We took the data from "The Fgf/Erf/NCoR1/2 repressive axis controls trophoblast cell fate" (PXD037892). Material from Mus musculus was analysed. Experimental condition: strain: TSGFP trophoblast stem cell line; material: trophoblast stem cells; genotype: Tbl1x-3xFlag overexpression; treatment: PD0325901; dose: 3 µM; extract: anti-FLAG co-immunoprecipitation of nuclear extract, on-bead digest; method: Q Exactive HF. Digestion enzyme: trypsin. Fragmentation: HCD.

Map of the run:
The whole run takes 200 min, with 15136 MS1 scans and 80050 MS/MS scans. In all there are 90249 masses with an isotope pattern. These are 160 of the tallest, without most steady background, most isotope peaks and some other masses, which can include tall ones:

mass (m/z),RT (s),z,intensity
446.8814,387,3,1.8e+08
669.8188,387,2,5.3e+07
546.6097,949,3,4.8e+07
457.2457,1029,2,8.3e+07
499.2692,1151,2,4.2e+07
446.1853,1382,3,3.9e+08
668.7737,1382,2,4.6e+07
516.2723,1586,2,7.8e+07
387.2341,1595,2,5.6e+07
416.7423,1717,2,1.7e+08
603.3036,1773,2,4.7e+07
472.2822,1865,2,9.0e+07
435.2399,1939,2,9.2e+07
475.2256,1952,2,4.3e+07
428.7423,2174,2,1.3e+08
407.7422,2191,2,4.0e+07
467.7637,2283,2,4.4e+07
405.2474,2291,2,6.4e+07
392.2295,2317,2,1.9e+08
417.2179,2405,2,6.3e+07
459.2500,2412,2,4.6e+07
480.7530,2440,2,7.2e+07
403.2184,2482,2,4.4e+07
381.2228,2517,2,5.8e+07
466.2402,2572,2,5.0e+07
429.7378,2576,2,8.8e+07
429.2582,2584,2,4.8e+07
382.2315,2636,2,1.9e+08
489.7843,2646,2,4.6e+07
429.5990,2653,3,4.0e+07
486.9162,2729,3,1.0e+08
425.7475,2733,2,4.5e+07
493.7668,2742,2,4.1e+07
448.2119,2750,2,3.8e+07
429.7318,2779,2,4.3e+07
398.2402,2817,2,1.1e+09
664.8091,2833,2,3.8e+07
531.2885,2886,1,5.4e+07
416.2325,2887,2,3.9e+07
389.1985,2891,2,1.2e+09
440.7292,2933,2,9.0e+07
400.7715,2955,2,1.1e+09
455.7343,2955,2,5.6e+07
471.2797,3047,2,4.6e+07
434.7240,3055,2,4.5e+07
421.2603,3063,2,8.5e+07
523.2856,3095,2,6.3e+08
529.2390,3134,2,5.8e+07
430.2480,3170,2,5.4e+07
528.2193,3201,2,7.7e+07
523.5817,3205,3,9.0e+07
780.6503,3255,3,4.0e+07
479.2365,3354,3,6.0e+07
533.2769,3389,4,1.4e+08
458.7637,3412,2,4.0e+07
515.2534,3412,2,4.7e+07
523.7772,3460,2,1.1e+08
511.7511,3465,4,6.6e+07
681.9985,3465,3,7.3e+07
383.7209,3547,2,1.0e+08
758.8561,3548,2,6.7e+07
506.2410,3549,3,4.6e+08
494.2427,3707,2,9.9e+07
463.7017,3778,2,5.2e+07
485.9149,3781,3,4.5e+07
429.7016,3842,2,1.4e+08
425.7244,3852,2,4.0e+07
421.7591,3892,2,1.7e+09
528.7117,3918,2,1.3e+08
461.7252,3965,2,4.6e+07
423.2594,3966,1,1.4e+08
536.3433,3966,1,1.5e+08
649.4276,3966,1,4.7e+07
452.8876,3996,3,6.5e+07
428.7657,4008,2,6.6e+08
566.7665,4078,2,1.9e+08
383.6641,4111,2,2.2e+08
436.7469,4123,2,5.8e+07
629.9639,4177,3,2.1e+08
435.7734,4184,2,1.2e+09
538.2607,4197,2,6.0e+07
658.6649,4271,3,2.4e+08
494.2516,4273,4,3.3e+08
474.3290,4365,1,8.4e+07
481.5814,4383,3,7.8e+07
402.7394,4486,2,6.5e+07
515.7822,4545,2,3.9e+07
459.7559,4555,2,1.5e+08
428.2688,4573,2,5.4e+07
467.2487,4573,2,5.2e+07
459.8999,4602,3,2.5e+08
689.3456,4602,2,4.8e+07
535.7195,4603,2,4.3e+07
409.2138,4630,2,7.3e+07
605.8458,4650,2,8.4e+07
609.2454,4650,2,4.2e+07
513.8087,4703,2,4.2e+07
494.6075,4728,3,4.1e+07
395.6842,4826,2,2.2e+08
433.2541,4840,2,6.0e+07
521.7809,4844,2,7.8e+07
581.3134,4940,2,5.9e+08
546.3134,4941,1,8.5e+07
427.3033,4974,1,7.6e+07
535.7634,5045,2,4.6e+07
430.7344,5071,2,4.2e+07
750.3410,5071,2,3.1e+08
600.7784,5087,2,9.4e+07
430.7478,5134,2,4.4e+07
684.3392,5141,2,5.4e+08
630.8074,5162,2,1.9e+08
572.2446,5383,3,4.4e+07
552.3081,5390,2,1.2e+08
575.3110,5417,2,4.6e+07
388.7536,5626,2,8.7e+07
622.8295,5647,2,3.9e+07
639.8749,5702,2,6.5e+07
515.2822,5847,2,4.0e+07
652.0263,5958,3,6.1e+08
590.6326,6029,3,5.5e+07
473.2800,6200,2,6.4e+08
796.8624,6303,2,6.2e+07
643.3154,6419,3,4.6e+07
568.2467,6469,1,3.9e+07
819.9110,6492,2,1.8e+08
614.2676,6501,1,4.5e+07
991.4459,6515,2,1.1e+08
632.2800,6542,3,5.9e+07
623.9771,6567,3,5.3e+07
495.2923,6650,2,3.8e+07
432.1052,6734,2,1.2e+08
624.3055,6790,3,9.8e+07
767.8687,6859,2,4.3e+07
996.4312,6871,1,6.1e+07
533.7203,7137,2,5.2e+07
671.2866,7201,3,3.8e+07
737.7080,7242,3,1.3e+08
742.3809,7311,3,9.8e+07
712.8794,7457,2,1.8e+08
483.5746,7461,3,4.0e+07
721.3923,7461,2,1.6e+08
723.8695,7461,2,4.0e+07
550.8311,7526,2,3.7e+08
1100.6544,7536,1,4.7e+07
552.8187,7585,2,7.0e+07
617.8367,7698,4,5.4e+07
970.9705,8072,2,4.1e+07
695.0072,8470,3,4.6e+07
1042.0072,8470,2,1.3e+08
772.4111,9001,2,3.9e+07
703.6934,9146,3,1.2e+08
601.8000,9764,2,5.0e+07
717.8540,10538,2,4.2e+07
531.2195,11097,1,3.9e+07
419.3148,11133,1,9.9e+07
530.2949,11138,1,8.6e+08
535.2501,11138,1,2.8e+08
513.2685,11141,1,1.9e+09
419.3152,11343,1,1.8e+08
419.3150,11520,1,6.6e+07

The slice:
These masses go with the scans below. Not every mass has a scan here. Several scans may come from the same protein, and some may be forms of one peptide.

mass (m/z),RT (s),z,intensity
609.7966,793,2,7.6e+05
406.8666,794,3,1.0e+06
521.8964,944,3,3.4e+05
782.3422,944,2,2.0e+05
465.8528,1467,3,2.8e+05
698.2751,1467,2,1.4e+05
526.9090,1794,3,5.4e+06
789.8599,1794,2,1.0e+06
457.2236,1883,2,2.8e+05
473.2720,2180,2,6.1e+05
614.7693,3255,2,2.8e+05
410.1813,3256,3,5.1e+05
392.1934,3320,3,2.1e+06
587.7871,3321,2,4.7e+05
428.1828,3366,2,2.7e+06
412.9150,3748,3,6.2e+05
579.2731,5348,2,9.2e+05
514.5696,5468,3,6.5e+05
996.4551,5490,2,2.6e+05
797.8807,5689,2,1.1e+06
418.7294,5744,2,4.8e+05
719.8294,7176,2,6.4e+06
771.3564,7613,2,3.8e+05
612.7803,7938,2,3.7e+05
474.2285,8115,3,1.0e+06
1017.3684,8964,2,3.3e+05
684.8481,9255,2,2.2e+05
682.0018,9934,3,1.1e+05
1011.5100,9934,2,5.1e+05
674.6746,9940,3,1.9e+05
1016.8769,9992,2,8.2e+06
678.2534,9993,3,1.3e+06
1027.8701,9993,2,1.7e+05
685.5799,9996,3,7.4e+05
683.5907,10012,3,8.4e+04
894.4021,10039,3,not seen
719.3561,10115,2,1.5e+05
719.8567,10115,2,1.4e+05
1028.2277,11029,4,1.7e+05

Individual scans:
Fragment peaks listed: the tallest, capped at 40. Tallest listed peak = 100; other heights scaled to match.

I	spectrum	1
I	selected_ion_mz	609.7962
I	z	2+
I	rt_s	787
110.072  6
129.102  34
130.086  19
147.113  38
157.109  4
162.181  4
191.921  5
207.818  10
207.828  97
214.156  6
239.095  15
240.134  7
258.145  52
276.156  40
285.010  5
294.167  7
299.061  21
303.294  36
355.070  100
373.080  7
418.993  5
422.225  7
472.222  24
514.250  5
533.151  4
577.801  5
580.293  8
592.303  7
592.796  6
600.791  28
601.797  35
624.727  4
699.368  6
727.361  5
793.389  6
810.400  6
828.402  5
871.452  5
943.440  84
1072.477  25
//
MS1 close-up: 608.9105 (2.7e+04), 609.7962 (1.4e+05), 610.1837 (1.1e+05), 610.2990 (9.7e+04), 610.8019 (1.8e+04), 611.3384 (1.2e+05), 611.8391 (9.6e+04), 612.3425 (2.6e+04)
Top candidate: RHQGTFTDEK
Certainty: 99%
From: SWI/SNF complex subunit SMARCC1 (Smarcc1, P97496)
Annotated peaks: 147.11 y1 | 276.16 y2 | 294.17 b2 | 422.23 b3 | 580.29 b5 | 727.36 b6 | 828.40 b7 | 943.44 b8 | 472.22 b8^2 | 1072.48 b9 | 129.10 y1-18 | 130.09 y1-17 | 258.15 y2-18 | 810.40 b7-18 | 699.37 a6 | 600.79 precursor-18^2 | 110.07 immonium H

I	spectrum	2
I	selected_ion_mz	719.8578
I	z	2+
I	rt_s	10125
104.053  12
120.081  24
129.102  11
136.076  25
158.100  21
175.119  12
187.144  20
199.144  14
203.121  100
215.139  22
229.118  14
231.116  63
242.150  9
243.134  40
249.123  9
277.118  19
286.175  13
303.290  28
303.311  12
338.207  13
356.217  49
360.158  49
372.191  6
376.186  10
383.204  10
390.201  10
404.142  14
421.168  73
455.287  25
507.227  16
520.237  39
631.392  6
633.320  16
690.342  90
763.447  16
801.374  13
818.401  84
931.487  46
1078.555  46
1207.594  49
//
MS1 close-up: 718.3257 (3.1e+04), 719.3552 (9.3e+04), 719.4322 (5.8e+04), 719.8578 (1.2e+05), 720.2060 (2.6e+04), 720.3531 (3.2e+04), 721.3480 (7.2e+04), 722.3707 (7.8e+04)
Top candidate: MVEFLQGIVPC[Methylthio]R at M+1
Certainty: 99%
From: 60S ribosomal export protein NMD3 (Nmd3, Q99L48)
Annotated peaks: 175.12 y1 | 421.17 y3 | 520.24 y4 | 633.32 y5 | 690.34 y6 | 818.40 y7 | 931.49 y8 | 1078.56 y9 | 1207.59 y10 | 231.12 b2 | 360.16 b3 | 507.23 b4 | 404.14 y3-17 | 801.37 y7-17 | 203.12 a2 | 229.12 int VE | 242.15 int LQ | 249.12 int EF-28 | 277.12 int EF | 372.19 int EFL-18 | 376.19 int VEF | 390.20 int EFL | 104.05 immonium M | 120.08 immonium F

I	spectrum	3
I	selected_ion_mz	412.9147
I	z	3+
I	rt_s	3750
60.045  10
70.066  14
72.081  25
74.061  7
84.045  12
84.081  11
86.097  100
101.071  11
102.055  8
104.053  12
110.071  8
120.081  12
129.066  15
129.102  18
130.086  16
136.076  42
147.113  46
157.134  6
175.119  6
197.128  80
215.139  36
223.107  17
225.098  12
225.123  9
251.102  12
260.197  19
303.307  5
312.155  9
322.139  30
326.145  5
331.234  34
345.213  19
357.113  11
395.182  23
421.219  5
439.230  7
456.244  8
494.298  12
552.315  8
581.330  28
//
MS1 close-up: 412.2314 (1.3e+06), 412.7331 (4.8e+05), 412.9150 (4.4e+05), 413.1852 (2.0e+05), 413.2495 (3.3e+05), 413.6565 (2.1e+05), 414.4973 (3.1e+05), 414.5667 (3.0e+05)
Top candidate: SHTILLVQPTK
Certainty: 99%
From: Enhancer of rudimentary homolog (Erh, P84089)
Annotated peaks: 147.11 y1 | 74.06 y1^2 | 345.21 y3 | 225.10 b2 | 326.15 b3 | 439.23 b4 | 552.32 b5 | 129.10 y1-18 | 130.09 y1-17 | 456.24 y4-17 | 421.22 b4-18 | 60.05 a1 | 70.07 immonium P | 72.08 immonium V | 84.05 immonium Q-17 | 84.08 immonium K-17 | 86.10 immonium L/I | 101.07 immonium Q | 110.07 immonium H

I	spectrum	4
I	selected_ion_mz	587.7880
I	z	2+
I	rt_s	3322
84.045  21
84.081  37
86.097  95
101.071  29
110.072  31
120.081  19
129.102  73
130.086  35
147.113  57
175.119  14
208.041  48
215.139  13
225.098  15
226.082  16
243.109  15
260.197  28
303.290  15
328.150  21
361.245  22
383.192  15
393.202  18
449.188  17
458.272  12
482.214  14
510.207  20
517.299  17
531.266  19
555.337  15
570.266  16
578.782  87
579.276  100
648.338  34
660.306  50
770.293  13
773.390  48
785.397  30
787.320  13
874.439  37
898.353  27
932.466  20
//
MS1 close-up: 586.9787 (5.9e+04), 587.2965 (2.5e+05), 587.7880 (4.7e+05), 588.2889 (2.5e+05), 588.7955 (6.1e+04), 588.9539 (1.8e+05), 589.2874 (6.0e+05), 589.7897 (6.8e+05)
Top candidate: QNFHMEQLK
Certainty: 99%
From: SWI/SNF complex subunit SMARCC1 (Smarcc1, P97496)
Annotated peaks: 147.11 y1 | 260.20 y2 | 517.30 y4 | 648.34 y5 | 785.40 y6 | 393.20 y6^2 | 932.47 y7 | 243.11 b2 | 787.32 b6 | 129.10 y1-18 | 130.09 y1-17 | 225.10 b2-18 | 226.08 b2-17 | 510.21 b4-17 | 770.29 b6-17 | 898.35 b7-17 | 449.19 b7-18^2 | 101.07 a1 | 578.78 precursor-18^2 | 579.28 precursor-17^2 | 84.05 immonium E-18 | 84.08 immonium K-17 | 86.10 immonium L/I | 110.07 immonium H | 120.08 immonium F

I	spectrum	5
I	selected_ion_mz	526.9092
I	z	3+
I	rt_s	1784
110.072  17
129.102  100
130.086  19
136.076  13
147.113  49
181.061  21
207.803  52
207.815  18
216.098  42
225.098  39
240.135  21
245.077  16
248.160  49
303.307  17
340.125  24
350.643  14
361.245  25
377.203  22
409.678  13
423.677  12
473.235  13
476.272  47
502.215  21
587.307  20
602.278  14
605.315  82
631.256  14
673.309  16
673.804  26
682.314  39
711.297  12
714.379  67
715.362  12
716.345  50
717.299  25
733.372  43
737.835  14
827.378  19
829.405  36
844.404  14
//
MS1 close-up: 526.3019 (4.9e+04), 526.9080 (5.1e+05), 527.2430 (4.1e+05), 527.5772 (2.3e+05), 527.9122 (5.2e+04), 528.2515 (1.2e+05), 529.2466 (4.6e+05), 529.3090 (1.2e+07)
Top candidate: SQKEEDEQEDLTK
Certainty: 99%
From: SWI/SNF complex subunit SMARCC1 (Smarcc1, P97496)
Annotated peaks: 147.11 y1 | 248.16 y2 | 361.25 y3 | 476.27 y4 | 605.32 y5 | 733.37 y6 | 682.31 y11^2 | 216.10 b2 | 473.24 b4 | 602.28 b5 | 717.30 b6 | 423.68 b7^2 | 129.10 y1-18 | 130.09 y1-17 | 587.31 y5-18 | 715.36 y6-18 | 716.35 y6-17 | 844.40 y7-18 | 673.31 y11-18^2 | 673.80 y11-17^2 | 737.84 y12-17^2 | 350.64 b6-17^2 | 245.08 int ED | 502.22 int KEED

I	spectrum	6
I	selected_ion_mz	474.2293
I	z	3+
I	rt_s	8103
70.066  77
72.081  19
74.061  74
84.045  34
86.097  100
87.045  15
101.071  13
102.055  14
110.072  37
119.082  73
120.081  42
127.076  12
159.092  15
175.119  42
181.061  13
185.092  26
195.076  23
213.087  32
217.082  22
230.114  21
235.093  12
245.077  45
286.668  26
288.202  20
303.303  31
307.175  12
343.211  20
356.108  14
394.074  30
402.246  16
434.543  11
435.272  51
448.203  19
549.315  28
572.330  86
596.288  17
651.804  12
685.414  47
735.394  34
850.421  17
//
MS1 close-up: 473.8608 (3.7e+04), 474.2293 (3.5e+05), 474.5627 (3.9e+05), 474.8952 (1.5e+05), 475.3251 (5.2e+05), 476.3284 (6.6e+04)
Top candidate: TQDEC[Methylthio]ILHFLR
Certainty: 99%
From: SWI/SNF complex subunit SMARCC1 (Smarcc1, P97496) (or a close relative)
Annotated peaks: 175.12 y1 | 288.20 y2 | 435.27 y3 | 572.33 y4 | 286.67 y4^2 | 685.41 y5 | 343.21 y5^2 | 596.29 y9^2 | 230.11 b2 | 651.80 y10-17^2 | 213.09 b2-17 | 74.06 a1 | 217.08 int DE-28 | 245.08 int DE | 394.07 int DEC[Methylthio] | 84.05 immonium E-18 | 86.10 immonium L/I | 101.07 immonium Q | 102.06 immonium E | 110.07 immonium H | 120.08 immonium F

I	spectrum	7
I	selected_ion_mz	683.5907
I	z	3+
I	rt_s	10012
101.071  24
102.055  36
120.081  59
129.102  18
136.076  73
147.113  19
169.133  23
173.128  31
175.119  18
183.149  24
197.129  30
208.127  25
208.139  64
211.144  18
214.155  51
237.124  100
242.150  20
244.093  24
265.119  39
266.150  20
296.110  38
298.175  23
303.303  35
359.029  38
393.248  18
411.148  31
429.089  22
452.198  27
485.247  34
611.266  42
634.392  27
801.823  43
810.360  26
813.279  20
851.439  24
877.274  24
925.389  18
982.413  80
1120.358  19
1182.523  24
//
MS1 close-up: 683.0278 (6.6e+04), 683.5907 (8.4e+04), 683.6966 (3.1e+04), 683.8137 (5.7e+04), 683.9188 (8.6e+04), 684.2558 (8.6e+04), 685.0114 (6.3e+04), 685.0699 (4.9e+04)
Top candidate: TYADYESVNEC[Methylthio]M[Oxidation]EGVC[Methylthio]K
Certainty: 90%
From: Enhancer of rudimentary homolog (Erh, P84089)
Annotated peaks: 147.11 y1 | 296.11 y2 | 452.20 y4 | 877.27 y7 | 1120.36 y9 | 265.12 b2 | 129.10 y1-18 | 813.28 y7-64 | 237.12 a2 | 102.06 immonium E | 136.08 immonium Y

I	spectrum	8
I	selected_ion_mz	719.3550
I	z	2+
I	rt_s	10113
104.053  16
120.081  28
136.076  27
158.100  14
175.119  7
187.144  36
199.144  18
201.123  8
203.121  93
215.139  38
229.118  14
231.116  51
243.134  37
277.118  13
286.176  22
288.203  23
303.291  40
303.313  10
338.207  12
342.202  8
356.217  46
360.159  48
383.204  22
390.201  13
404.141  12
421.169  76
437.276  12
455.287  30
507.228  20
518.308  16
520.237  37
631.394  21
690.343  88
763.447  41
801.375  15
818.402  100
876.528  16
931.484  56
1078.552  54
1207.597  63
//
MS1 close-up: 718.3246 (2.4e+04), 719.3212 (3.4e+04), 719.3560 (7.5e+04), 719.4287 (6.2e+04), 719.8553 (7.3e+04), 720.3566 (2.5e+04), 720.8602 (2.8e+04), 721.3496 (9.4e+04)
Top candidate: MVEFLQGIVPC[Methylthio]R
Certainty: 99%
From: 60S ribosomal export protein NMD3 (Nmd3, Q99L48)
Annotated peaks: 175.12 y1 | 421.17 y3 | 520.24 y4 | 690.34 y6 | 818.40 y7 | 931.48 y8 | 1078.55 y9 | 1207.60 y10 | 231.12 b2 | 360.16 b3 | 507.23 b4 | 404.14 y3-17 | 801.38 y7-17 | 203.12 a2 | 201.12 int VE-28 | 229.12 int VE | 277.12 int EF | 390.20 int EFL | 104.05 immonium M | 120.08 immonium F

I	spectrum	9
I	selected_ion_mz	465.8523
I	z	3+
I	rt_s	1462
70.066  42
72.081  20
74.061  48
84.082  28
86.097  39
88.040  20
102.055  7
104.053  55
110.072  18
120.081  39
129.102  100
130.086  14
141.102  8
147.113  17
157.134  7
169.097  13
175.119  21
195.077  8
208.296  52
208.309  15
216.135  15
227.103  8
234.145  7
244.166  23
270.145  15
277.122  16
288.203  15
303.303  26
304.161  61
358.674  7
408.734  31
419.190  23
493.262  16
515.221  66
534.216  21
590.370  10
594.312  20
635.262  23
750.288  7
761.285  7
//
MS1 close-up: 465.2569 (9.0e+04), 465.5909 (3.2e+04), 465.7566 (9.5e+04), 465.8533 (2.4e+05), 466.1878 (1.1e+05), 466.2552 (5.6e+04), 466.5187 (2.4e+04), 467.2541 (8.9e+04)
Top candidate: DRENMDTDDER
Certainty: 99%
From: 60S ribosomal export protein NMD3 (Nmd3, Q99L48)
Annotated peaks: 175.12 y1 | 304.16 y2 | 419.19 y3 | 534.22 y4 | 635.26 y5 | 750.29 y6 | 515.22 b4 | 761.29 b6 | 88.04 a1 | 74.06 immonium T | 102.06 immonium E | 104.05 immonium M

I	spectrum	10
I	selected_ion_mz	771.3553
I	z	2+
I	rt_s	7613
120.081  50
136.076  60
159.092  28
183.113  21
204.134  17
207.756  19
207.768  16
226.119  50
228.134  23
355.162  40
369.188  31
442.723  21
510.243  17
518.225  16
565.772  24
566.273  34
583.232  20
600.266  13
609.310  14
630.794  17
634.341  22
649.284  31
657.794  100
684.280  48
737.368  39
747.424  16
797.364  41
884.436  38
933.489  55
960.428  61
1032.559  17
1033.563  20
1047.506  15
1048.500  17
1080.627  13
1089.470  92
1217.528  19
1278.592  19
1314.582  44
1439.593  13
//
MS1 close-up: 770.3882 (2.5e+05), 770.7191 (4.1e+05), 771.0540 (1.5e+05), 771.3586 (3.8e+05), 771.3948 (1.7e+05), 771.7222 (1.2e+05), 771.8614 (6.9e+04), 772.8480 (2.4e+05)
Top candidate: LNPQEYLTSTAC[Methylthio]R
Certainty: 99%
From: SWI/SNF complex subunit SMARCC1 (Smarcc1, P97496) (or a close relative)
Annotated peaks: 583.23 y5 | 684.28 y6 | 797.36 y7 | 960.43 y8 | 1089.47 y9 | 1217.53 y10 | 1314.58 y11 | 657.79 y11^2 | 228.13 b2 | 600.27 y10-18^2 | 649.28 y11-17^2 | 226.12 int PQ | 355.16 int PQE | 518.23 int PQEY | 136.08 immonium Y
Apparently also in the isolation window: RHTDVQFYTEVGEITTDLGK, 3+, precursor 770.39. Ions: 204.13 y2 | 510.24 b4 | 609.31 b5 | 634.34 y6 | 737.37 b6 | 747.42 y7 | 884.44 b7 | 933.49 y9 | 1032.56 y10 | 1047.51 b8

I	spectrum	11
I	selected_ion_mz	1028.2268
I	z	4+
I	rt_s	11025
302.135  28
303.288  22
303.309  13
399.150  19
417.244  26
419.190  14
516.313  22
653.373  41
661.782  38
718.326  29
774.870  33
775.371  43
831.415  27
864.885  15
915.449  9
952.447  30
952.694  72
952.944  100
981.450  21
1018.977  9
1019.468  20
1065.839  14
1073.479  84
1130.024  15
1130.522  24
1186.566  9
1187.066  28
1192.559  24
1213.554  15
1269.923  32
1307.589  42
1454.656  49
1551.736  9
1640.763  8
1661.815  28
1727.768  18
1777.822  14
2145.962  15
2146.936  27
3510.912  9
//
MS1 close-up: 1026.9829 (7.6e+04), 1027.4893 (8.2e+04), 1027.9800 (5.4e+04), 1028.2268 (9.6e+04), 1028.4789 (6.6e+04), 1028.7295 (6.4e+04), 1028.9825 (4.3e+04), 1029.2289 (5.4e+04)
Top candidate: SVDPGEDNVTEQTNHIIIPSYASWFDYNC[Methylthio]IHVIER at M+2
Certainty: 70%
Other candidates: SVDPGEDNVTEQTN[Deamidated]HIIIPSYASWFDYNC[Methylthio]IHVIER at M+1 (10%); SVDPGEDN[Deamidated]VTEQTNHIIIPSYASWFDYNC[Methylthio]IHVIER at M+1 (10%)
The 1 Da shift has two readings: isotope or deamidation.
From: SWI/SNF complex subunit SMARCC1 (Smarcc1, P97496)
Annotated peaks for the leading candidate: 417.24 y3 | 516.31 y4 | 653.37 y5 | 915.45 y7 | 1192.56 y9 | 1307.59 y10 | 1454.66 y11 | 1727.77 y13 | 2145.96 y17 | 1073.48 y17^2 | 1130.02 y18^2 | 1186.57 y19^2 | 1065.84 y26^3 | 952.45 y32^4 | 302.14 b3 | 399.15 int DPGE | 419.19 int PSYA | 952.69 y32^4+i | 952.94 y32^4+2i | 1130.52 y18^2+i | 1187.07 y19^2+i

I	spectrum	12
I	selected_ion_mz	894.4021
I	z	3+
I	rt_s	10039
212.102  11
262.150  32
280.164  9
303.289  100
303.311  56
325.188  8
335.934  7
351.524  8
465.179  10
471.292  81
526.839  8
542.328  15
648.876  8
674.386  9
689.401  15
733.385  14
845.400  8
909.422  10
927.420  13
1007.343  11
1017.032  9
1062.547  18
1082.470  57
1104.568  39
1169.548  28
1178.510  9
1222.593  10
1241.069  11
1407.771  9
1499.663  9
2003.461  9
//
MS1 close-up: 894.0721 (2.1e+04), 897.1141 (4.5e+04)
Top candidate: DTFDHPTLIENESVC[Methylthio]DEFAPNLK at M+1
Certainty: 90%
From: AT-rich interactive domain-containing protein 5B (Arid5b, Q8BM75)
Annotated peaks: 471.29 y4 | 542.33 y5 | 689.40 y6 | 1082.47 y9 | 927.42 b8 | 1169.55 b10 | 1499.66 b13 | 325.19 int PNL

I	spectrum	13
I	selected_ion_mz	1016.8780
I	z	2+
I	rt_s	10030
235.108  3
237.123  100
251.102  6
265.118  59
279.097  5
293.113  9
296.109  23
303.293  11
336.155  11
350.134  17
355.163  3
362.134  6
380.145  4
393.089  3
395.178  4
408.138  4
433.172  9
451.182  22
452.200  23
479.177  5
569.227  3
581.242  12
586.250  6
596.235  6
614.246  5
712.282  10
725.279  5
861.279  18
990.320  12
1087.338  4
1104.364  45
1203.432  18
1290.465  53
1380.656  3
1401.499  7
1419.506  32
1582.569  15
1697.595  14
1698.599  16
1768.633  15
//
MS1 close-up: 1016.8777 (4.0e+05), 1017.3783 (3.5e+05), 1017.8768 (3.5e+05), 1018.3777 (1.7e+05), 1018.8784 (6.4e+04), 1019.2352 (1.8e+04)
Relative to scan 7, this peptide measures about 16.01 Da lighter. Shared peaks include scan 7's b2, y2 and y4. Shifted by that mass: scan 7's y7 to 861.28, y9 to 1104.36.
Top candidate: TYADYESVNEC[Methylthio]MEGVC[Methylthio]K
Certainty: 99%
From: Enhancer of rudimentary homolog (Erh, P84089)
Annotated peaks: 296.11 y2 | 395.18 y3 | 452.20 y4 | 581.24 y5 | 712.28 y6 | 861.28 y7 | 990.32 y8 | 1104.36 y9 | 1203.43 y10 | 1290.47 y11 | 1419.51 y12 | 1582.57 y13 | 1697.60 y14 | 1768.63 y15 | 265.12 b2 | 336.16 b3 | 451.18 b4 | 614.25 b5 | 1087.34 y9-17 | 1401.50 y12-18 | 433.17 b4-18 | 596.24 b5-18 | 725.28 b6-18 | 237.12 a2 | 586.25 a5 | 235.11 int YA | 251.10 int DY-28 | 279.10 int DY | 293.11 int YE | 350.13 int YAD | 362.13 int YES-18 | 380.15 int YES | 393.09 int NEC[Methylthio] | 408.14 int DYE | 479.18 int ADYE | 1698.60 y14+i

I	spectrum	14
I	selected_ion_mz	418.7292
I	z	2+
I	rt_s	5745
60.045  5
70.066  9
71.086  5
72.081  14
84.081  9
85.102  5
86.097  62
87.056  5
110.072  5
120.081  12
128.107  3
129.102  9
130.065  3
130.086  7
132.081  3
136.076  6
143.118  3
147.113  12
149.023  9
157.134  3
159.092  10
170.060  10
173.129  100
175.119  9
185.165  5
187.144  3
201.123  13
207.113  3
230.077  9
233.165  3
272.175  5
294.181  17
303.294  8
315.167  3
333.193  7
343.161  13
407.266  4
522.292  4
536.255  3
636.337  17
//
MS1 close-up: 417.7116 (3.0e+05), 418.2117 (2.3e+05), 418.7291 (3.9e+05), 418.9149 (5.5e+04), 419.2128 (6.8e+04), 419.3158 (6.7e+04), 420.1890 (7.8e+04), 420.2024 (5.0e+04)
Top candidate: SINDIFK
Certainty: 99%
From: AT-rich interactive domain-containing protein 5B (Arid5b, Q8BM75)
Annotated peaks: 147.11 y1 | 294.18 y2 | 407.27 y3 | 522.29 y4 | 636.34 y5 | 201.12 b2 | 315.17 b3 | 129.10 y1-18 | 130.09 y1-17 | 60.05 a1 | 173.13 a2 | 230.08 int ND | 343.16 int IND | 84.08 immonium K-17 | 86.10 immonium L/I | 87.06 immonium N | 120.08 immonium F

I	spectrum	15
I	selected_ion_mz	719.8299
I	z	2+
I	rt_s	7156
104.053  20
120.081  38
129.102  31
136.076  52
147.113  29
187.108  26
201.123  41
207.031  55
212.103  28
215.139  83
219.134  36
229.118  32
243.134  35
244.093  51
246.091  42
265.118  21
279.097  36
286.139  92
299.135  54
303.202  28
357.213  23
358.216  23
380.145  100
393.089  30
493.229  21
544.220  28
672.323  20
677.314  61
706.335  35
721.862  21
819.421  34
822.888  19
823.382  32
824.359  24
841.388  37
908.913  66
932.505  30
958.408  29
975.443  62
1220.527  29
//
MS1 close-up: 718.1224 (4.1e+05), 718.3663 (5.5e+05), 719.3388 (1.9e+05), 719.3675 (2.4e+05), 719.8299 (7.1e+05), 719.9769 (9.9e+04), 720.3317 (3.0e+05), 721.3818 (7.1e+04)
Top candidate: MNPNSPSITYDIS
Certainty: 85%
From: Enhancer of rudimentary homolog (Erh, P84089)
Annotated peaks: 219.13 y2 | 246.09 b2 | 544.22 b5 | 841.39 b8 | 1220.53 b11 | 201.12 y2-18 | 823.38 b8-18 | 824.36 b8-17 | 299.14 int PNS | 380.15 int TYD | 493.23 int ITYD | 677.31 int PSITYD | 104.05 immonium M | 136.08 immonium Y

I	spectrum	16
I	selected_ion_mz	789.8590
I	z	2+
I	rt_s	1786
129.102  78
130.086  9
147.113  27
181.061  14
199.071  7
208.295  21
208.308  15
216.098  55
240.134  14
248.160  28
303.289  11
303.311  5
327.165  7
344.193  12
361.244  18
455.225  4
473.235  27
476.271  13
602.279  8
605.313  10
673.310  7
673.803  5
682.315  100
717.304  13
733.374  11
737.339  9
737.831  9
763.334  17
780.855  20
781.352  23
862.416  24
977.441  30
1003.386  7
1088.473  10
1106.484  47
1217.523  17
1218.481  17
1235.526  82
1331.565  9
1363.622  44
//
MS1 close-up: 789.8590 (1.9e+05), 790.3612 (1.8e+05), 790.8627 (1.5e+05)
Same neutral mass as scan 5, at another charge and at about the same time. Shared peaks include that scan's b6, y1, y2, y3, y4, y5, y6 and y11^2.
Top candidate: SQKEEDEQEDLTK
Certainty: 99%
From: SWI/SNF complex subunit SMARCC1 (Smarcc1, P97496)
Annotated peaks: 147.11 y1 | 248.16 y2 | 361.24 y3 | 476.27 y4 | 605.31 y5 | 733.37 y6 | 862.42 y7 | 977.44 y8 | 1106.48 y9 | 1235.53 y10 | 1363.62 y11 | 682.32 y11^2 | 216.10 b2 | 344.19 b3 | 473.24 b4 | 602.28 b5 | 717.30 b6 | 1218.48 b10 | 1331.57 b11 | 129.10 y1-18 | 130.09 y1-17 | 1088.47 y9-18 | 1217.52 y10-18 | 673.31 y11-18^2 | 673.80 y11-17^2 | 737.34 y12-18^2 | 737.83 y12-17^2 | 199.07 b2-17 | 327.17 b3-17 | 455.23 b4-18 | 780.86 precursor-18^2 | 781.35 precursor-17^2

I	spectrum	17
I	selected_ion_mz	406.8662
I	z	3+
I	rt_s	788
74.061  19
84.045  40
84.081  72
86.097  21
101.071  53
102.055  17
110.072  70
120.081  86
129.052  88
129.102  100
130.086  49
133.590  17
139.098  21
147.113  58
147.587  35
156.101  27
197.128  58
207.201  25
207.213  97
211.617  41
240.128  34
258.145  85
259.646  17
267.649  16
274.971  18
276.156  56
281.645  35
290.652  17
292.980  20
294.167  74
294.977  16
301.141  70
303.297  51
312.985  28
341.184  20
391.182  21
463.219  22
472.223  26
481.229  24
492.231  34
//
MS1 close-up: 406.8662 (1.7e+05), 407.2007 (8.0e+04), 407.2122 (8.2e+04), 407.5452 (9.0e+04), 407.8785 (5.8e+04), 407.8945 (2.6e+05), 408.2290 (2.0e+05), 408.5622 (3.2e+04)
Same neutral mass as scan 1, at another charge and at about the same time. The peaks in common include scan 1's b2, b8^2, y1 and y2.
Top candidate: RHQGTFTDEK
Certainty: 99%
From: SWI/SNF complex subunit SMARCC1 (Smarcc1, P97496)
Annotated peaks: 147.11 y1 | 74.06 y1^2 | 276.16 y2 | 391.18 y3 | 492.23 y4 | 463.22 y8^2 | 294.17 b2 | 147.59 b2^2 | 211.62 b3^2 | 240.13 b4^2 | 290.65 b5^2 | 472.22 b8^2 | 129.10 y1-18 | 130.09 y1-17 | 258.15 y2-18 | 281.65 b5-18^2 | 84.05 immonium E-18 | 84.08 immonium K-17 | 101.07 immonium Q | 102.06 immonium E | 110.07 immonium H | 120.08 immonium F

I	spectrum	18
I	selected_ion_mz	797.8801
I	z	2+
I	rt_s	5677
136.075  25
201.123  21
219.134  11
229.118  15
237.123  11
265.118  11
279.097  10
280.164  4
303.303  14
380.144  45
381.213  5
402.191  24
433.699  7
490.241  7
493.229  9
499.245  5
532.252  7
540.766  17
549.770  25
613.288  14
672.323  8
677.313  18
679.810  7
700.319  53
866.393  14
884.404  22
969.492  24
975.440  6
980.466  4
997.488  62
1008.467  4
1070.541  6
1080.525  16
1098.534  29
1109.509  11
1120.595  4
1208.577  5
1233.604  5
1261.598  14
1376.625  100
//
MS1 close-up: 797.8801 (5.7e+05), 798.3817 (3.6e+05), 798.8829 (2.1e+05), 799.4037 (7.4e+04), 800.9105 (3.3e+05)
Relative to scan 15, the neutral mass is about 156.10 Da heavier. The peaks in common include scan 15's y2. Shifted by that mass: scan 15's b2 to 402.19 (b3 here), b5 to 700.32 (b6 here), b8 to 997.49 (b9 here), b11 to 1376.63 (b12 here).
Top candidate: RMNPNSPSITYDIS
Certainty: 99%
From: Enhancer of rudimentary homolog (Erh, P84089)
Annotated peaks: 219.13 y2 | 402.19 b3 | 499.25 b4 | 613.29 b5 | 700.32 b6 | 884.40 b8 | 997.49 b9 | 1098.53 b10 | 549.77 b10^2 | 1261.60 b11 | 1376.63 b12 | 201.12 y2-18 | 866.39 b8-18 | 433.70 b8-18^2 | 980.47 b9-17 | 490.24 b9-18^2 | 1080.53 b10-18 | 540.77 b10-18^2 | 679.81 b12-18^2 | 672.32 a6 | 969.49 a9 | 1070.54 a10 | 1233.60 a11 | 229.12 int DI | 237.12 int TY-28 | 265.12 int TY | 279.10 int YD | 380.14 int TYD | 493.23 int ITYD | 677.31 int PSITYD | 136.08 immonium Y

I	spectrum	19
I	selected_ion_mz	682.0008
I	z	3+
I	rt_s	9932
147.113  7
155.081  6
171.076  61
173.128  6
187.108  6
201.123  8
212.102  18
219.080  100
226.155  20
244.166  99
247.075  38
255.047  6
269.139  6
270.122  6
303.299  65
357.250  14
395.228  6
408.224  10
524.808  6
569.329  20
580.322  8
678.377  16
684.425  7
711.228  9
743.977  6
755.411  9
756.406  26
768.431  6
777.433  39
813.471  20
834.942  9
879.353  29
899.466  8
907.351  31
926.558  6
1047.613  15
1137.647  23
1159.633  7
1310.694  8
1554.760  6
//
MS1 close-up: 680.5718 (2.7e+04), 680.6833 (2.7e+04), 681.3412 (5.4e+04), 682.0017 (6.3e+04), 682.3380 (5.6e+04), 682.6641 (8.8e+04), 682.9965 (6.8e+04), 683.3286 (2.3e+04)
Top candidate: DMEDPTPVPNIEEVVLPK and a sodium ion in place of a proton (+21.982 Da), position not fixed by the fragments
Certainty: 90%
From: SWI/SNF complex subunit SMARCC1 (Smarcc1, P97496)
Annotated peaks: 147.11 y1 | 244.17 y2 | 357.25 y3 | 684.43 y6 | 813.47 y7 | 926.56 y8 | 1137.65 y10 | 569.33 y10^2 | 834.94 y15^2 | 899.47 y16^2 | 247.08 b2 | 711.23 b6 | 907.35 b8 | 226.16 y2-18 | 219.08 a2 | 879.35 a8 | 212.10 int PN | 395.23 int PTPV | 408.22 int PVPN

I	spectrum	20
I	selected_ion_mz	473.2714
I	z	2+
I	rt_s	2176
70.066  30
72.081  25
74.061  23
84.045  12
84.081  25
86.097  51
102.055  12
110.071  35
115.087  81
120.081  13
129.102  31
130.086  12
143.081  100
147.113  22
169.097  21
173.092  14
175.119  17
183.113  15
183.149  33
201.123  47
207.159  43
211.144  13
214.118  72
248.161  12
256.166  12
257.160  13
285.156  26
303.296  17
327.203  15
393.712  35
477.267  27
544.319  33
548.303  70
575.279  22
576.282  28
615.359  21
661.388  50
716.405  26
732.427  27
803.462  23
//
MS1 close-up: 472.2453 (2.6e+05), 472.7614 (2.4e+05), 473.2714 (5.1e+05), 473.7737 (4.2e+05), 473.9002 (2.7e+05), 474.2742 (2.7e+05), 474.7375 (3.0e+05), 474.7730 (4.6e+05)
Top candidate: AAAALASAATK
Certainty: 99%
From: SWI/SNF complex subunit SMARCC1 (Smarcc1, P97496)
Annotated peaks: 147.11 y1 | 248.16 y2 | 477.27 y5 | 548.30 y6 | 661.39 y7 | 732.43 y8 | 803.46 y9 | 143.08 b2 | 214.12 b3 | 285.16 b4 | 129.10 y1-18 | 130.09 y1-17 | 115.09 a2 | 257.16 a4 | 173.09 int AT | 256.17 int AAL | 327.20 int AAAL | 74.06 immonium T | 84.08 immonium K-17 | 86.10 immonium L/I

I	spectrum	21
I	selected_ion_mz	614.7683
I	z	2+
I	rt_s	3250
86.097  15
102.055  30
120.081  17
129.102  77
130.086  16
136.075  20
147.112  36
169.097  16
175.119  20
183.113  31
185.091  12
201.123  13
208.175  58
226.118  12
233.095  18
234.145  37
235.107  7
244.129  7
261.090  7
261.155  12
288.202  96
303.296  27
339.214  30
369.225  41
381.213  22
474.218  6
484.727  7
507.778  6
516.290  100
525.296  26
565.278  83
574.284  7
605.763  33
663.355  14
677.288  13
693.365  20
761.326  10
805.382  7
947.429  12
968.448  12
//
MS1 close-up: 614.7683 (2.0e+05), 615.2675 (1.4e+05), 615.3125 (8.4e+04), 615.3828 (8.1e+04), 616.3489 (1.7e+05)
Top candidate: EMYKDDWNK
Certainty: 90%
From: SWI/SNF complex subunit SMARCC1 (Smarcc1, P97496) (or a close relative)
Annotated peaks: 147.11 y1 | 261.16 y2 | 677.29 y5 | 805.38 y6 | 968.45 y7 | 484.73 y7^2 | 261.09 b2 | 129.10 y1-18 | 130.09 y1-17 | 244.13 y2-17 | 102.06 a1 | 233.10 a2 | 605.76 precursor-18^2 | 136.08 immonium Y

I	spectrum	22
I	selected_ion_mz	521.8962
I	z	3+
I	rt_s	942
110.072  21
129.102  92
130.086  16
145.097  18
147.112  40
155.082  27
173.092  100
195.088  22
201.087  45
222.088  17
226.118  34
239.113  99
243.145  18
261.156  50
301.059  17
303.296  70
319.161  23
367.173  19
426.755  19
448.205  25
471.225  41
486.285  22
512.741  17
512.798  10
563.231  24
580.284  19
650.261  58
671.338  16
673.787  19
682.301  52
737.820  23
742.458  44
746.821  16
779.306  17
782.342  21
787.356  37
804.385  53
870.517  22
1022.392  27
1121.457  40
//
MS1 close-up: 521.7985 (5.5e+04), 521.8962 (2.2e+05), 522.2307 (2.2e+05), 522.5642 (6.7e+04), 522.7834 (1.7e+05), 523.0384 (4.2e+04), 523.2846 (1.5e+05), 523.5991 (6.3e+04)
Top candidate: AENKVENESDEGDK
Certainty: 99%
From: SWI/SNF complex subunit SMARCC1 (Smarcc1, P97496)
Annotated peaks: 147.11 y1 | 319.16 y3 | 448.21 y4 | 563.23 y5 | 650.26 y6 | 779.31 y7 | 1022.39 y9 | 1121.46 y10 | 682.30 y12^2 | 746.82 y13^2 | 201.09 b2 | 671.34 b6 | 129.10 y1-18 | 130.09 y1-17 | 673.79 y12-17^2 | 737.82 y13-18^2 | 173.09 a2 | 782.34 precursor^2 | 243.15 int NK

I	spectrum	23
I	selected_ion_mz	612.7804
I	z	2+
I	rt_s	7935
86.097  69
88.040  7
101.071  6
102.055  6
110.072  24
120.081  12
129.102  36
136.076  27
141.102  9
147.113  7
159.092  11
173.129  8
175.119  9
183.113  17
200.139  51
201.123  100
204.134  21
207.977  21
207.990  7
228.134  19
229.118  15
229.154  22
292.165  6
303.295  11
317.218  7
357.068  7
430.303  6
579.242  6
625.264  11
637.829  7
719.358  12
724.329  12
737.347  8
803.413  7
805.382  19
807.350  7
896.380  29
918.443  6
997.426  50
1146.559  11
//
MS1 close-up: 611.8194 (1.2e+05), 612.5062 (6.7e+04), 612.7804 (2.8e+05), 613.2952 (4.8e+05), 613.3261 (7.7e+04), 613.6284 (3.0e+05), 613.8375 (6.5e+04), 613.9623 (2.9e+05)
Top candidate: NLTGDVC[Methylthio]AVMR
Certainty: 99%
From: SWI/SNF complex subunit SMARCC1 (Smarcc1, P97496)
Annotated peaks: 175.12 y1 | 625.26 y5 | 724.33 y6 | 896.38 y8 | 997.43 y9 | 228.13 b2 | 200.14 a2 | 86.10 immonium L/I | 88.04 immonium D

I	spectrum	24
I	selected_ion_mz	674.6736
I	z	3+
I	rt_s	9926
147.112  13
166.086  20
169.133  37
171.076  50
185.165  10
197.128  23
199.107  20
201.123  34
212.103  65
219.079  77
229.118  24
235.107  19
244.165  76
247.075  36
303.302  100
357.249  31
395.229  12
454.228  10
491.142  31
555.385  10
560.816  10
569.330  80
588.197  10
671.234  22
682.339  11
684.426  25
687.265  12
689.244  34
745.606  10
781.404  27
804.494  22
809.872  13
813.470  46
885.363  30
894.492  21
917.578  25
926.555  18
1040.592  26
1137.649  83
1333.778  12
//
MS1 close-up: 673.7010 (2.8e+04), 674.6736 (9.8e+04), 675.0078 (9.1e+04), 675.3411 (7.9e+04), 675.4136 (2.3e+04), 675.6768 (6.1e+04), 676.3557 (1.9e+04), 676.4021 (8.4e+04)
Compared with scan 19, the neutral mass is about 21.98 Da lighter. Shared peaks include that scan's y1, y2, y3, y6, y7, y8, y10 and y10^2. Moved by the same mass: scan 19's b6 to 689.24, b8 to 885.36.
Top candidate: DMEDPTPVPNIEEVVLPK
Certainty: 99%
From: SWI/SNF complex subunit SMARCC1 (Smarcc1, P97496)
Annotated peaks: 147.11 y1 | 244.17 y2 | 357.25 y3 | 555.39 y5 | 684.43 y6 | 813.47 y7 | 926.56 y8 | 1040.59 y9 | 1137.65 y10 | 569.33 y10^2 | 1333.78 y12 | 247.08 b2 | 491.14 b4 | 588.20 b5 | 689.24 b6 | 885.36 b8 | 560.82 y10-17^2 | 671.23 b6-18 | 219.08 a2 | 169.13 int PV-28 | 197.13 int PV | 199.11 int PT | 201.12 int EV-28 | 212.10 int PN | 229.12 int EV | 395.23 int PTPV | 454.23 int PNIE | 682.34 int PNIEEV

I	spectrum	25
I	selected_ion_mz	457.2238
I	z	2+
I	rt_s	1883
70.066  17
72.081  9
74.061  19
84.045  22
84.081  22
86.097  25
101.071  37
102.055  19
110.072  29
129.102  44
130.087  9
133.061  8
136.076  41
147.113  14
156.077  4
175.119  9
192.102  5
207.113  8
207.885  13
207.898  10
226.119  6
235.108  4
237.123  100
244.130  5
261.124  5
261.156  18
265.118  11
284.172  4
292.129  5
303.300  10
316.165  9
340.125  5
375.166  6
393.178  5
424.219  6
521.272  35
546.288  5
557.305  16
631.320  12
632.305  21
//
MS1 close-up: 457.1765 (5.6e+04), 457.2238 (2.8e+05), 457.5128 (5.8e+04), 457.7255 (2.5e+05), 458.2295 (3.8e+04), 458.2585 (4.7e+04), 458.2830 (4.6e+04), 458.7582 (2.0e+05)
Top candidate: TYQPYNK
Certainty: 99%
From: Enhancer of rudimentary homolog (Erh, P84089)
Annotated peaks: 147.11 y1 | 261.16 y2 | 424.22 y3 | 521.27 y4 | 265.12 b2 | 393.18 b3 | 129.10 y1-18 | 130.09 y1-17 | 244.13 y2-17 | 632.31 y5-17 | 375.17 b3-18 | 74.06 a1 | 237.12 a2 | 226.12 int QP | 261.12 int PY | 292.13 int YQ | 70.07 immonium P | 84.05 immonium Q-17 | 84.08 immonium K-17 | 101.07 immonium Q | 136.08 immonium Y

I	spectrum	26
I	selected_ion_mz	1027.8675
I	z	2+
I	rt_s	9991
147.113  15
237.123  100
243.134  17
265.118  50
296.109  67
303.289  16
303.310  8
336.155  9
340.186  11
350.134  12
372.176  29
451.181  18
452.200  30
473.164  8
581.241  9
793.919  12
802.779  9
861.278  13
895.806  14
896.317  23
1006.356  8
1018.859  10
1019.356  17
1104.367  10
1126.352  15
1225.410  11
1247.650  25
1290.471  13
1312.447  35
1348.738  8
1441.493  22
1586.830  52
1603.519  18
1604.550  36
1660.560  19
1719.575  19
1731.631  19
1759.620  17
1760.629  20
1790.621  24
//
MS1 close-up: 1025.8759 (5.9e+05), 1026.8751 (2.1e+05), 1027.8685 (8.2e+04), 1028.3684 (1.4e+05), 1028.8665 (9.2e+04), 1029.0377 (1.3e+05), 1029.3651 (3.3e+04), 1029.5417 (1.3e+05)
Relative to scan 13, this peptide measures about 21.98 Da heavier. Recurring here: that scan's b2, b3, b4, y2, y4, y5 and y7. Moved by the same mass: that scan's y9 to 1126.35, y10 to 1225.41, y11 to 1312.45, y12 to 1441.49, y13 to 1604.55.
Top candidate: TYADYESVNEC[Methylthio]MEGVC[Methylthio]K with a sodium ion in place of a proton (+21.982 Da) (unlocalised)
Certainty: 90%
From: Enhancer of rudimentary homolog (Erh, P84089)
Annotated peaks: 147.11 y1 | 296.11 y2 | 452.20 y4 | 581.24 y5 | 861.28 y7 | 1126.35 y9 | 1225.41 y10 | 1312.45 y11 | 1441.49 y12 | 1604.55 y13 | 802.78 y13^2 | 1719.58 y14 | 1790.62 y15 | 895.81 y15^2 | 265.12 b2 | 336.16 b3 | 451.18 b4 | 1660.56 b14 | 1759.62 b15 | 237.12 a2 | 1731.63 a15 | 1018.86 precursor-18^2 | 1019.36 precursor-17^2 | 350.13 int YAD | 1760.63 b15+i

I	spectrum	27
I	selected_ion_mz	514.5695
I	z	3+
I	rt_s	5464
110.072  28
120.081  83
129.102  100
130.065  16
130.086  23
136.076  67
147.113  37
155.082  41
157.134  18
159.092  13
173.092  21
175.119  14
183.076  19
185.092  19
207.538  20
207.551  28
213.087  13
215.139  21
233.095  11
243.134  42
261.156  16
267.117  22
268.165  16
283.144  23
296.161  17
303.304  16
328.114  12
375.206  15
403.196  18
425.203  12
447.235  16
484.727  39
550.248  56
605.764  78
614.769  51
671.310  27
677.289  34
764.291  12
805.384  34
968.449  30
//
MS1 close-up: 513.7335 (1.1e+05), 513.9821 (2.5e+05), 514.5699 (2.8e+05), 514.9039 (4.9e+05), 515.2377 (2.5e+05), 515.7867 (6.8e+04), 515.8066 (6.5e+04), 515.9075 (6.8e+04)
Relative to scan 21, this peptide measures about 313.16 Da heavier. Recurring here: scan 21's y1, y2, y5, y6, y7 and y7^2.
Top candidate: EALEMYKDDWNK
Certainty: 99%
From: SWI/SNF complex subunit SMARCC1 (Smarcc1, P97496) (or a close relative)
Annotated peaks: 147.11 y1 | 261.16 y2 | 447.24 y3 | 677.29 y5 | 805.38 y6 | 403.20 y6^2 | 968.45 y7 | 484.73 y7^2 | 550.25 y8^2 | 614.77 y9^2 | 671.31 y10^2 | 129.10 y1-18 | 130.09 y1-17 | 605.76 y9-18^2 | 183.08 b2-18 | 296.16 b3-18 | 425.20 b4-18 | 173.09 a2 | 215.14 int LE-28 | 243.13 int LE | 136.08 immonium Y | 159.09 immonium W

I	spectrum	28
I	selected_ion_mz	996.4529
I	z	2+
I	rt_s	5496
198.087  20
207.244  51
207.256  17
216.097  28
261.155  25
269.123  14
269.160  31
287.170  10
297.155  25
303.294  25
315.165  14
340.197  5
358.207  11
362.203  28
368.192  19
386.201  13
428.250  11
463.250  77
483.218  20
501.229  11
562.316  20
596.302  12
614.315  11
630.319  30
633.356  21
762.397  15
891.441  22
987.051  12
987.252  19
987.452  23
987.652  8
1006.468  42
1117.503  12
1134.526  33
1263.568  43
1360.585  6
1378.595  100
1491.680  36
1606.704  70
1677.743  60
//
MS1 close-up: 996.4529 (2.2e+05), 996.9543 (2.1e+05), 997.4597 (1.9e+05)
Top candidate: GGTVADLDEQDEEAVTTGGK
Certainty: 99%
From: SWI/SNF complex subunit SMARCC1 (Smarcc1, P97496)
Annotated peaks: 261.16 y3 | 362.20 y4 | 463.25 y5 | 562.32 y6 | 633.36 y7 | 762.40 y8 | 891.44 y9 | 1006.47 y10 | 1134.53 y11 | 1263.57 y12 | 1378.60 y13 | 1491.68 y14 | 1606.70 y15 | 1677.74 y16 | 216.10 b3 | 315.17 b4 | 386.20 b5 | 501.23 b6 | 614.32 b7 | 1117.50 y11-17 | 1360.59 y13-18 | 198.09 b3-18 | 297.16 b4-18 | 368.19 b5-18 | 483.22 b6-18 | 596.30 b7-18 | 287.17 a4 | 358.21 a5 | 987.45 precursor-18^2

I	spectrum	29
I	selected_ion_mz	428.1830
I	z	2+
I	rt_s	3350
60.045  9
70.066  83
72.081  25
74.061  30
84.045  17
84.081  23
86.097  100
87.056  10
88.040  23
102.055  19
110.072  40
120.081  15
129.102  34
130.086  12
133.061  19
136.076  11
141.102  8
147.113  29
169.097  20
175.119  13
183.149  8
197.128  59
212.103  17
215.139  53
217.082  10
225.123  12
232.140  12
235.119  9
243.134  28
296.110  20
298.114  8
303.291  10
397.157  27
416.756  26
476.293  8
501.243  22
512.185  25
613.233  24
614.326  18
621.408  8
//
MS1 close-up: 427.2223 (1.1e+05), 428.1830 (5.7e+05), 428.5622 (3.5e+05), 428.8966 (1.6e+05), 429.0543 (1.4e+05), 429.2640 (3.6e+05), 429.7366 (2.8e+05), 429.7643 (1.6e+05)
Top candidate: ELTDTC[Methylthio]K
Certainty: 98%
From: SWI/SNF complex subunit SMARCC1 (Smarcc1, P97496)
Annotated peaks: 147.11 y1 | 296.11 y2 | 397.16 y3 | 512.19 y4 | 613.23 y5 | 243.13 b2 | 129.10 y1-18 | 130.09 y1-17 | 298.11 y5-18^2 | 225.12 b2-18 | 102.06 a1 | 215.14 a2 | 74.06 immonium T | 84.05 immonium E-18 | 84.08 immonium K-17 | 86.10 immonium L/I | 88.04 immonium D

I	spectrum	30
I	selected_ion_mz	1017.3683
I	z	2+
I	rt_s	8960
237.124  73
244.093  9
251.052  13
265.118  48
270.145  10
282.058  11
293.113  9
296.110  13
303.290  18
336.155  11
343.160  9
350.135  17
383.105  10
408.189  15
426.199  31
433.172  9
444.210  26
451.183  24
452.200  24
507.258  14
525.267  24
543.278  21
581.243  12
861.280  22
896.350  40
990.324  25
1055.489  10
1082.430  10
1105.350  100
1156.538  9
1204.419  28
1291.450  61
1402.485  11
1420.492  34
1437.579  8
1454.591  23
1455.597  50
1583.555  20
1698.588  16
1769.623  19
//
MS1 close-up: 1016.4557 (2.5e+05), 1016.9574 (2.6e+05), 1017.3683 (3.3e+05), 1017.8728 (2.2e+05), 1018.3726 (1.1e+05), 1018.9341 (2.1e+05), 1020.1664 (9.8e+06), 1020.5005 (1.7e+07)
Compared with scan 13, the neutral mass is about 0.98 Da heavier. Recurring here: that scan's b2, b3, b4, y2, y4, y5, y7 and y8. Shifted by that mass: that scan's y9 to 1105.35, y10 to 1204.42, y11 to 1291.45, y12 to 1420.49, y13 to 1583.56.
Top candidate: TYADYESVN[Deamidated]EC[Methylthio]MEGVC[Methylthio]K
Certainty: 99%
From: Enhancer of rudimentary homolog (Erh, P84089)
Annotated peaks: 296.11 y2 | 452.20 y4 | 581.24 y5 | 861.28 y7 | 990.32 y8 | 1105.35 y9 | 1204.42 y10 | 1291.45 y11 | 1420.49 y12 | 1583.56 y13 | 1698.59 y14 | 1769.62 y15 | 265.12 b2 | 336.16 b3 | 451.18 b4 | 1402.49 y12-18 | 433.17 b4-18 | 237.12 a2 | 293.11 int YE | 350.14 int YAD

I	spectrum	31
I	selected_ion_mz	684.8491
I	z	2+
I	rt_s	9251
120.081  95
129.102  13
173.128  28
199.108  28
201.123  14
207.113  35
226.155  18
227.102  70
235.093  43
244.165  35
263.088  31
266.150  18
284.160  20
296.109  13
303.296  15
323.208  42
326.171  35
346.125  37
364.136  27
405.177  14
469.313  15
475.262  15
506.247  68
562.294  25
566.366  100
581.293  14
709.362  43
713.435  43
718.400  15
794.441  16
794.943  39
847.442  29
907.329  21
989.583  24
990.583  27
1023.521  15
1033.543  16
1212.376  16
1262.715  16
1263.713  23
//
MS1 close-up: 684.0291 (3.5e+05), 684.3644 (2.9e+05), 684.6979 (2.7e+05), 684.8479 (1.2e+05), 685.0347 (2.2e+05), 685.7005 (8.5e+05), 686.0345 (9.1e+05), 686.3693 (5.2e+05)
Top candidate: STFSVEIVPIC[Methylthio]K
Certainty: 90%
From: 60S ribosomal export protein NMD3 (Nmd3, Q99L48)
Annotated peaks: 296.11 y2 | 506.25 y4 | 718.40 y6 | 847.44 y7 | 1033.54 y9 | 129.10 y1-18 | 405.18 b4-18 | 120.08 immonium F

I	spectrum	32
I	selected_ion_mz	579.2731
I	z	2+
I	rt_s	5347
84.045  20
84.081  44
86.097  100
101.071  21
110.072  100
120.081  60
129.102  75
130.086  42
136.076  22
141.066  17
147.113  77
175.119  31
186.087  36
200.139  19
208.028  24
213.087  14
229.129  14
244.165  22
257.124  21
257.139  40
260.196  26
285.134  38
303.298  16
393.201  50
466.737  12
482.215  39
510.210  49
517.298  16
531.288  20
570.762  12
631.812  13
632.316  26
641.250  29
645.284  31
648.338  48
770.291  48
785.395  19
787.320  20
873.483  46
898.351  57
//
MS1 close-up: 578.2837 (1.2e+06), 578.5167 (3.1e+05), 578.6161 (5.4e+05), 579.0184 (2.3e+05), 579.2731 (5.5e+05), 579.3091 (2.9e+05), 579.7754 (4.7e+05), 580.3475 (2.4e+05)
Compared with scan 4, the neutral mass is about 17.03 Da lighter. The peaks in common include that scan's y1, y2, y4, y5, y6 and y6^2. Shifted by that mass: scan 4's b6 to 770.29.
Top candidate: [Gln->pyro-Glu]-QNFHMEQLK
Certainty: 99%
From: SWI/SNF complex subunit SMARCC1 (Smarcc1, P97496)
Annotated peaks: 147.11 y1 | 260.20 y2 | 517.30 y4 | 648.34 y5 | 785.40 y6 | 393.20 y6^2 | 466.74 y7^2 | 510.21 b4 | 641.25 b5 | 770.29 b6 | 898.35 b7 | 129.10 y1-18 | 130.09 y1-17 | 84.05 a1 | 482.22 a4 | 570.76 precursor-17^2 | 257.14 int FH-28 | 285.13 int FH | 84.08 immonium K-17 | 86.10 immonium L/I | 101.07 immonium Q | 110.07 immonium H | 120.08 immonium F

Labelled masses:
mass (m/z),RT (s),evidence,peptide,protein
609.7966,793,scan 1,RHQGTFTDEK,Smarcc1
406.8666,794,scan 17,RHQGTFTDEK,Smarcc1
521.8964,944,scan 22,AENKVENESDEGDK,Smarcc1
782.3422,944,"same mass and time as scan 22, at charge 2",AENKVENESDEGDK,Smarcc1
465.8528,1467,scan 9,DRENMDTDDER,Nmd3
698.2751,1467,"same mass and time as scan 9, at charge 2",DRENMDTDDER,Nmd3
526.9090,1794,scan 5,SQKEEDEQEDLTK,Smarcc1
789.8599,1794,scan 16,SQKEEDEQEDLTK,Smarcc1
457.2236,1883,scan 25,TYQPYNK,Erh
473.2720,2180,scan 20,AAAALASAATK,Smarcc1
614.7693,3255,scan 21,EMYKDDWNK,Smarcc1 (or a close relative)
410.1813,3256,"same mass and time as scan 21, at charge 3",EMYKDDWNK,Smarcc1 (or a close relative)
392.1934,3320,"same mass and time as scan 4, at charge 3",QNFHMEQLK,Smarcc1
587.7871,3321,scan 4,QNFHMEQLK,Smarcc1
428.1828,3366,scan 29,ELTDTC[Methylthio]K,Smarcc1
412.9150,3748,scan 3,SHTILLVQPTK,Erh
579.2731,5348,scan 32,[Gln->pyro-Glu]-QNFHMEQLK,Smarcc1
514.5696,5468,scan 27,EALEMYKDDWNK,Smarcc1 (or a close relative)
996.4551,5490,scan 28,GGTVADLDEQDEEAVTTGGK,Smarcc1
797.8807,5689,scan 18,RMNPNSPSITYDIS,Erh
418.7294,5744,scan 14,SINDIFK,Arid5b
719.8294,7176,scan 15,MNPNSPSITYDIS,Erh
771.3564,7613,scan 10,LNPQEYLTSTAC[Methylthio]R,Smarcc1 (or a close relative)
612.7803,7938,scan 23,NLTGDVC[Methylthio]AVMR,Smarcc1
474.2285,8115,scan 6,TQDEC[Methylthio]ILHFLR,Smarcc1 (or a close relative)
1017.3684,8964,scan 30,TYADYESVN[Deamidated]EC[Methylthio]MEGVC[Methylthio]K,Erh
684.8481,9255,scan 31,STFSVEIVPIC[Methylthio]K,Nmd3
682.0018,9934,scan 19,"DMEDPTPVPNIEEVVLPK plus a sodium ion in place of a proton (+21.982 Da), site not determined",Smarcc1
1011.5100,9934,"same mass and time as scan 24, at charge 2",DMEDPTPVPNIEEVVLPK,Smarcc1
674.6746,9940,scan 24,DMEDPTPVPNIEEVVLPK,Smarcc1
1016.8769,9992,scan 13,TYADYESVNEC[Methylthio]MEGVC[Methylthio]K,Erh
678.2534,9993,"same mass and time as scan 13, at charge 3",TYADYESVNEC[Methylthio]MEGVC[Methylthio]K,Erh
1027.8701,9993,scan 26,TYADYESVNEC[Methylthio]MEGVC[Methylthio]K + a sodium ion in place of a proton (+21.982 Da) (site open),Erh
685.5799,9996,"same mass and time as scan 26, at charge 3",TYADYESVNEC[Methylthio]MEGVC[Methylthio]K with a sodium ion in place of a proton (+21.982 Da); the site is not settled,Erh
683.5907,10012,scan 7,TYADYESVNEC[Methylthio]M[Oxidation]EGVC[Methylthio]K,Erh
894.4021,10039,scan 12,DTFDHPTLIENESVC[Methylthio]DEFAPNLK at M+1,Arid5b
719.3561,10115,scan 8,MVEFLQGIVPC[Methylthio]R,Nmd3
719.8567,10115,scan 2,MVEFLQGIVPC[Methylthio]R at M+1,Nmd3
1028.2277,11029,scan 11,SVDPGEDNVTEQTNHIIIPSYASWFDYNC[Methylthio]IHVIER at M+2 (uncertain),Smarcc1

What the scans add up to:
- Scans 1, 4, 5, 6, 10, 11, 16, 17, 19, 20, 21, 22, 23, 24, 27, 28, 29 and 32: 14 peptides of SWI/SNF complex subunit SMARCC1 (Smarcc1, P97496). These scans cover residues 189-198, 356-386, 401-420, 433-467, 499-511, 513-523, 632-643, 652-662, 792-805, 839-845, 869-879 and 939-947 of its 1104 residues. 4 of the peptides could also come from a close relative.
- Scans 2, 8, 9 and 31: 3 peptides of 60S ribosomal export protein NMD3 (Nmd3, Q99L48). These scans cover residues 208-219, 240-251 and 427-437 of its 503 residues.
- Scans 3, 7, 13, 15, 18, 25, 26 and 30: 5 peptides of Enhancer of rudimentary homolog (Erh, P84089). These scans cover residues 2-12, 18-34, 42-55 and 78-84 of its 104 residues.
- Scans 12 and 14: 2 peptides of AT-rich interactive domain-containing protein 5B (Arid5b, Q8BM75). These scans cover residues 227-249 and 768-774 of its 1188 residues.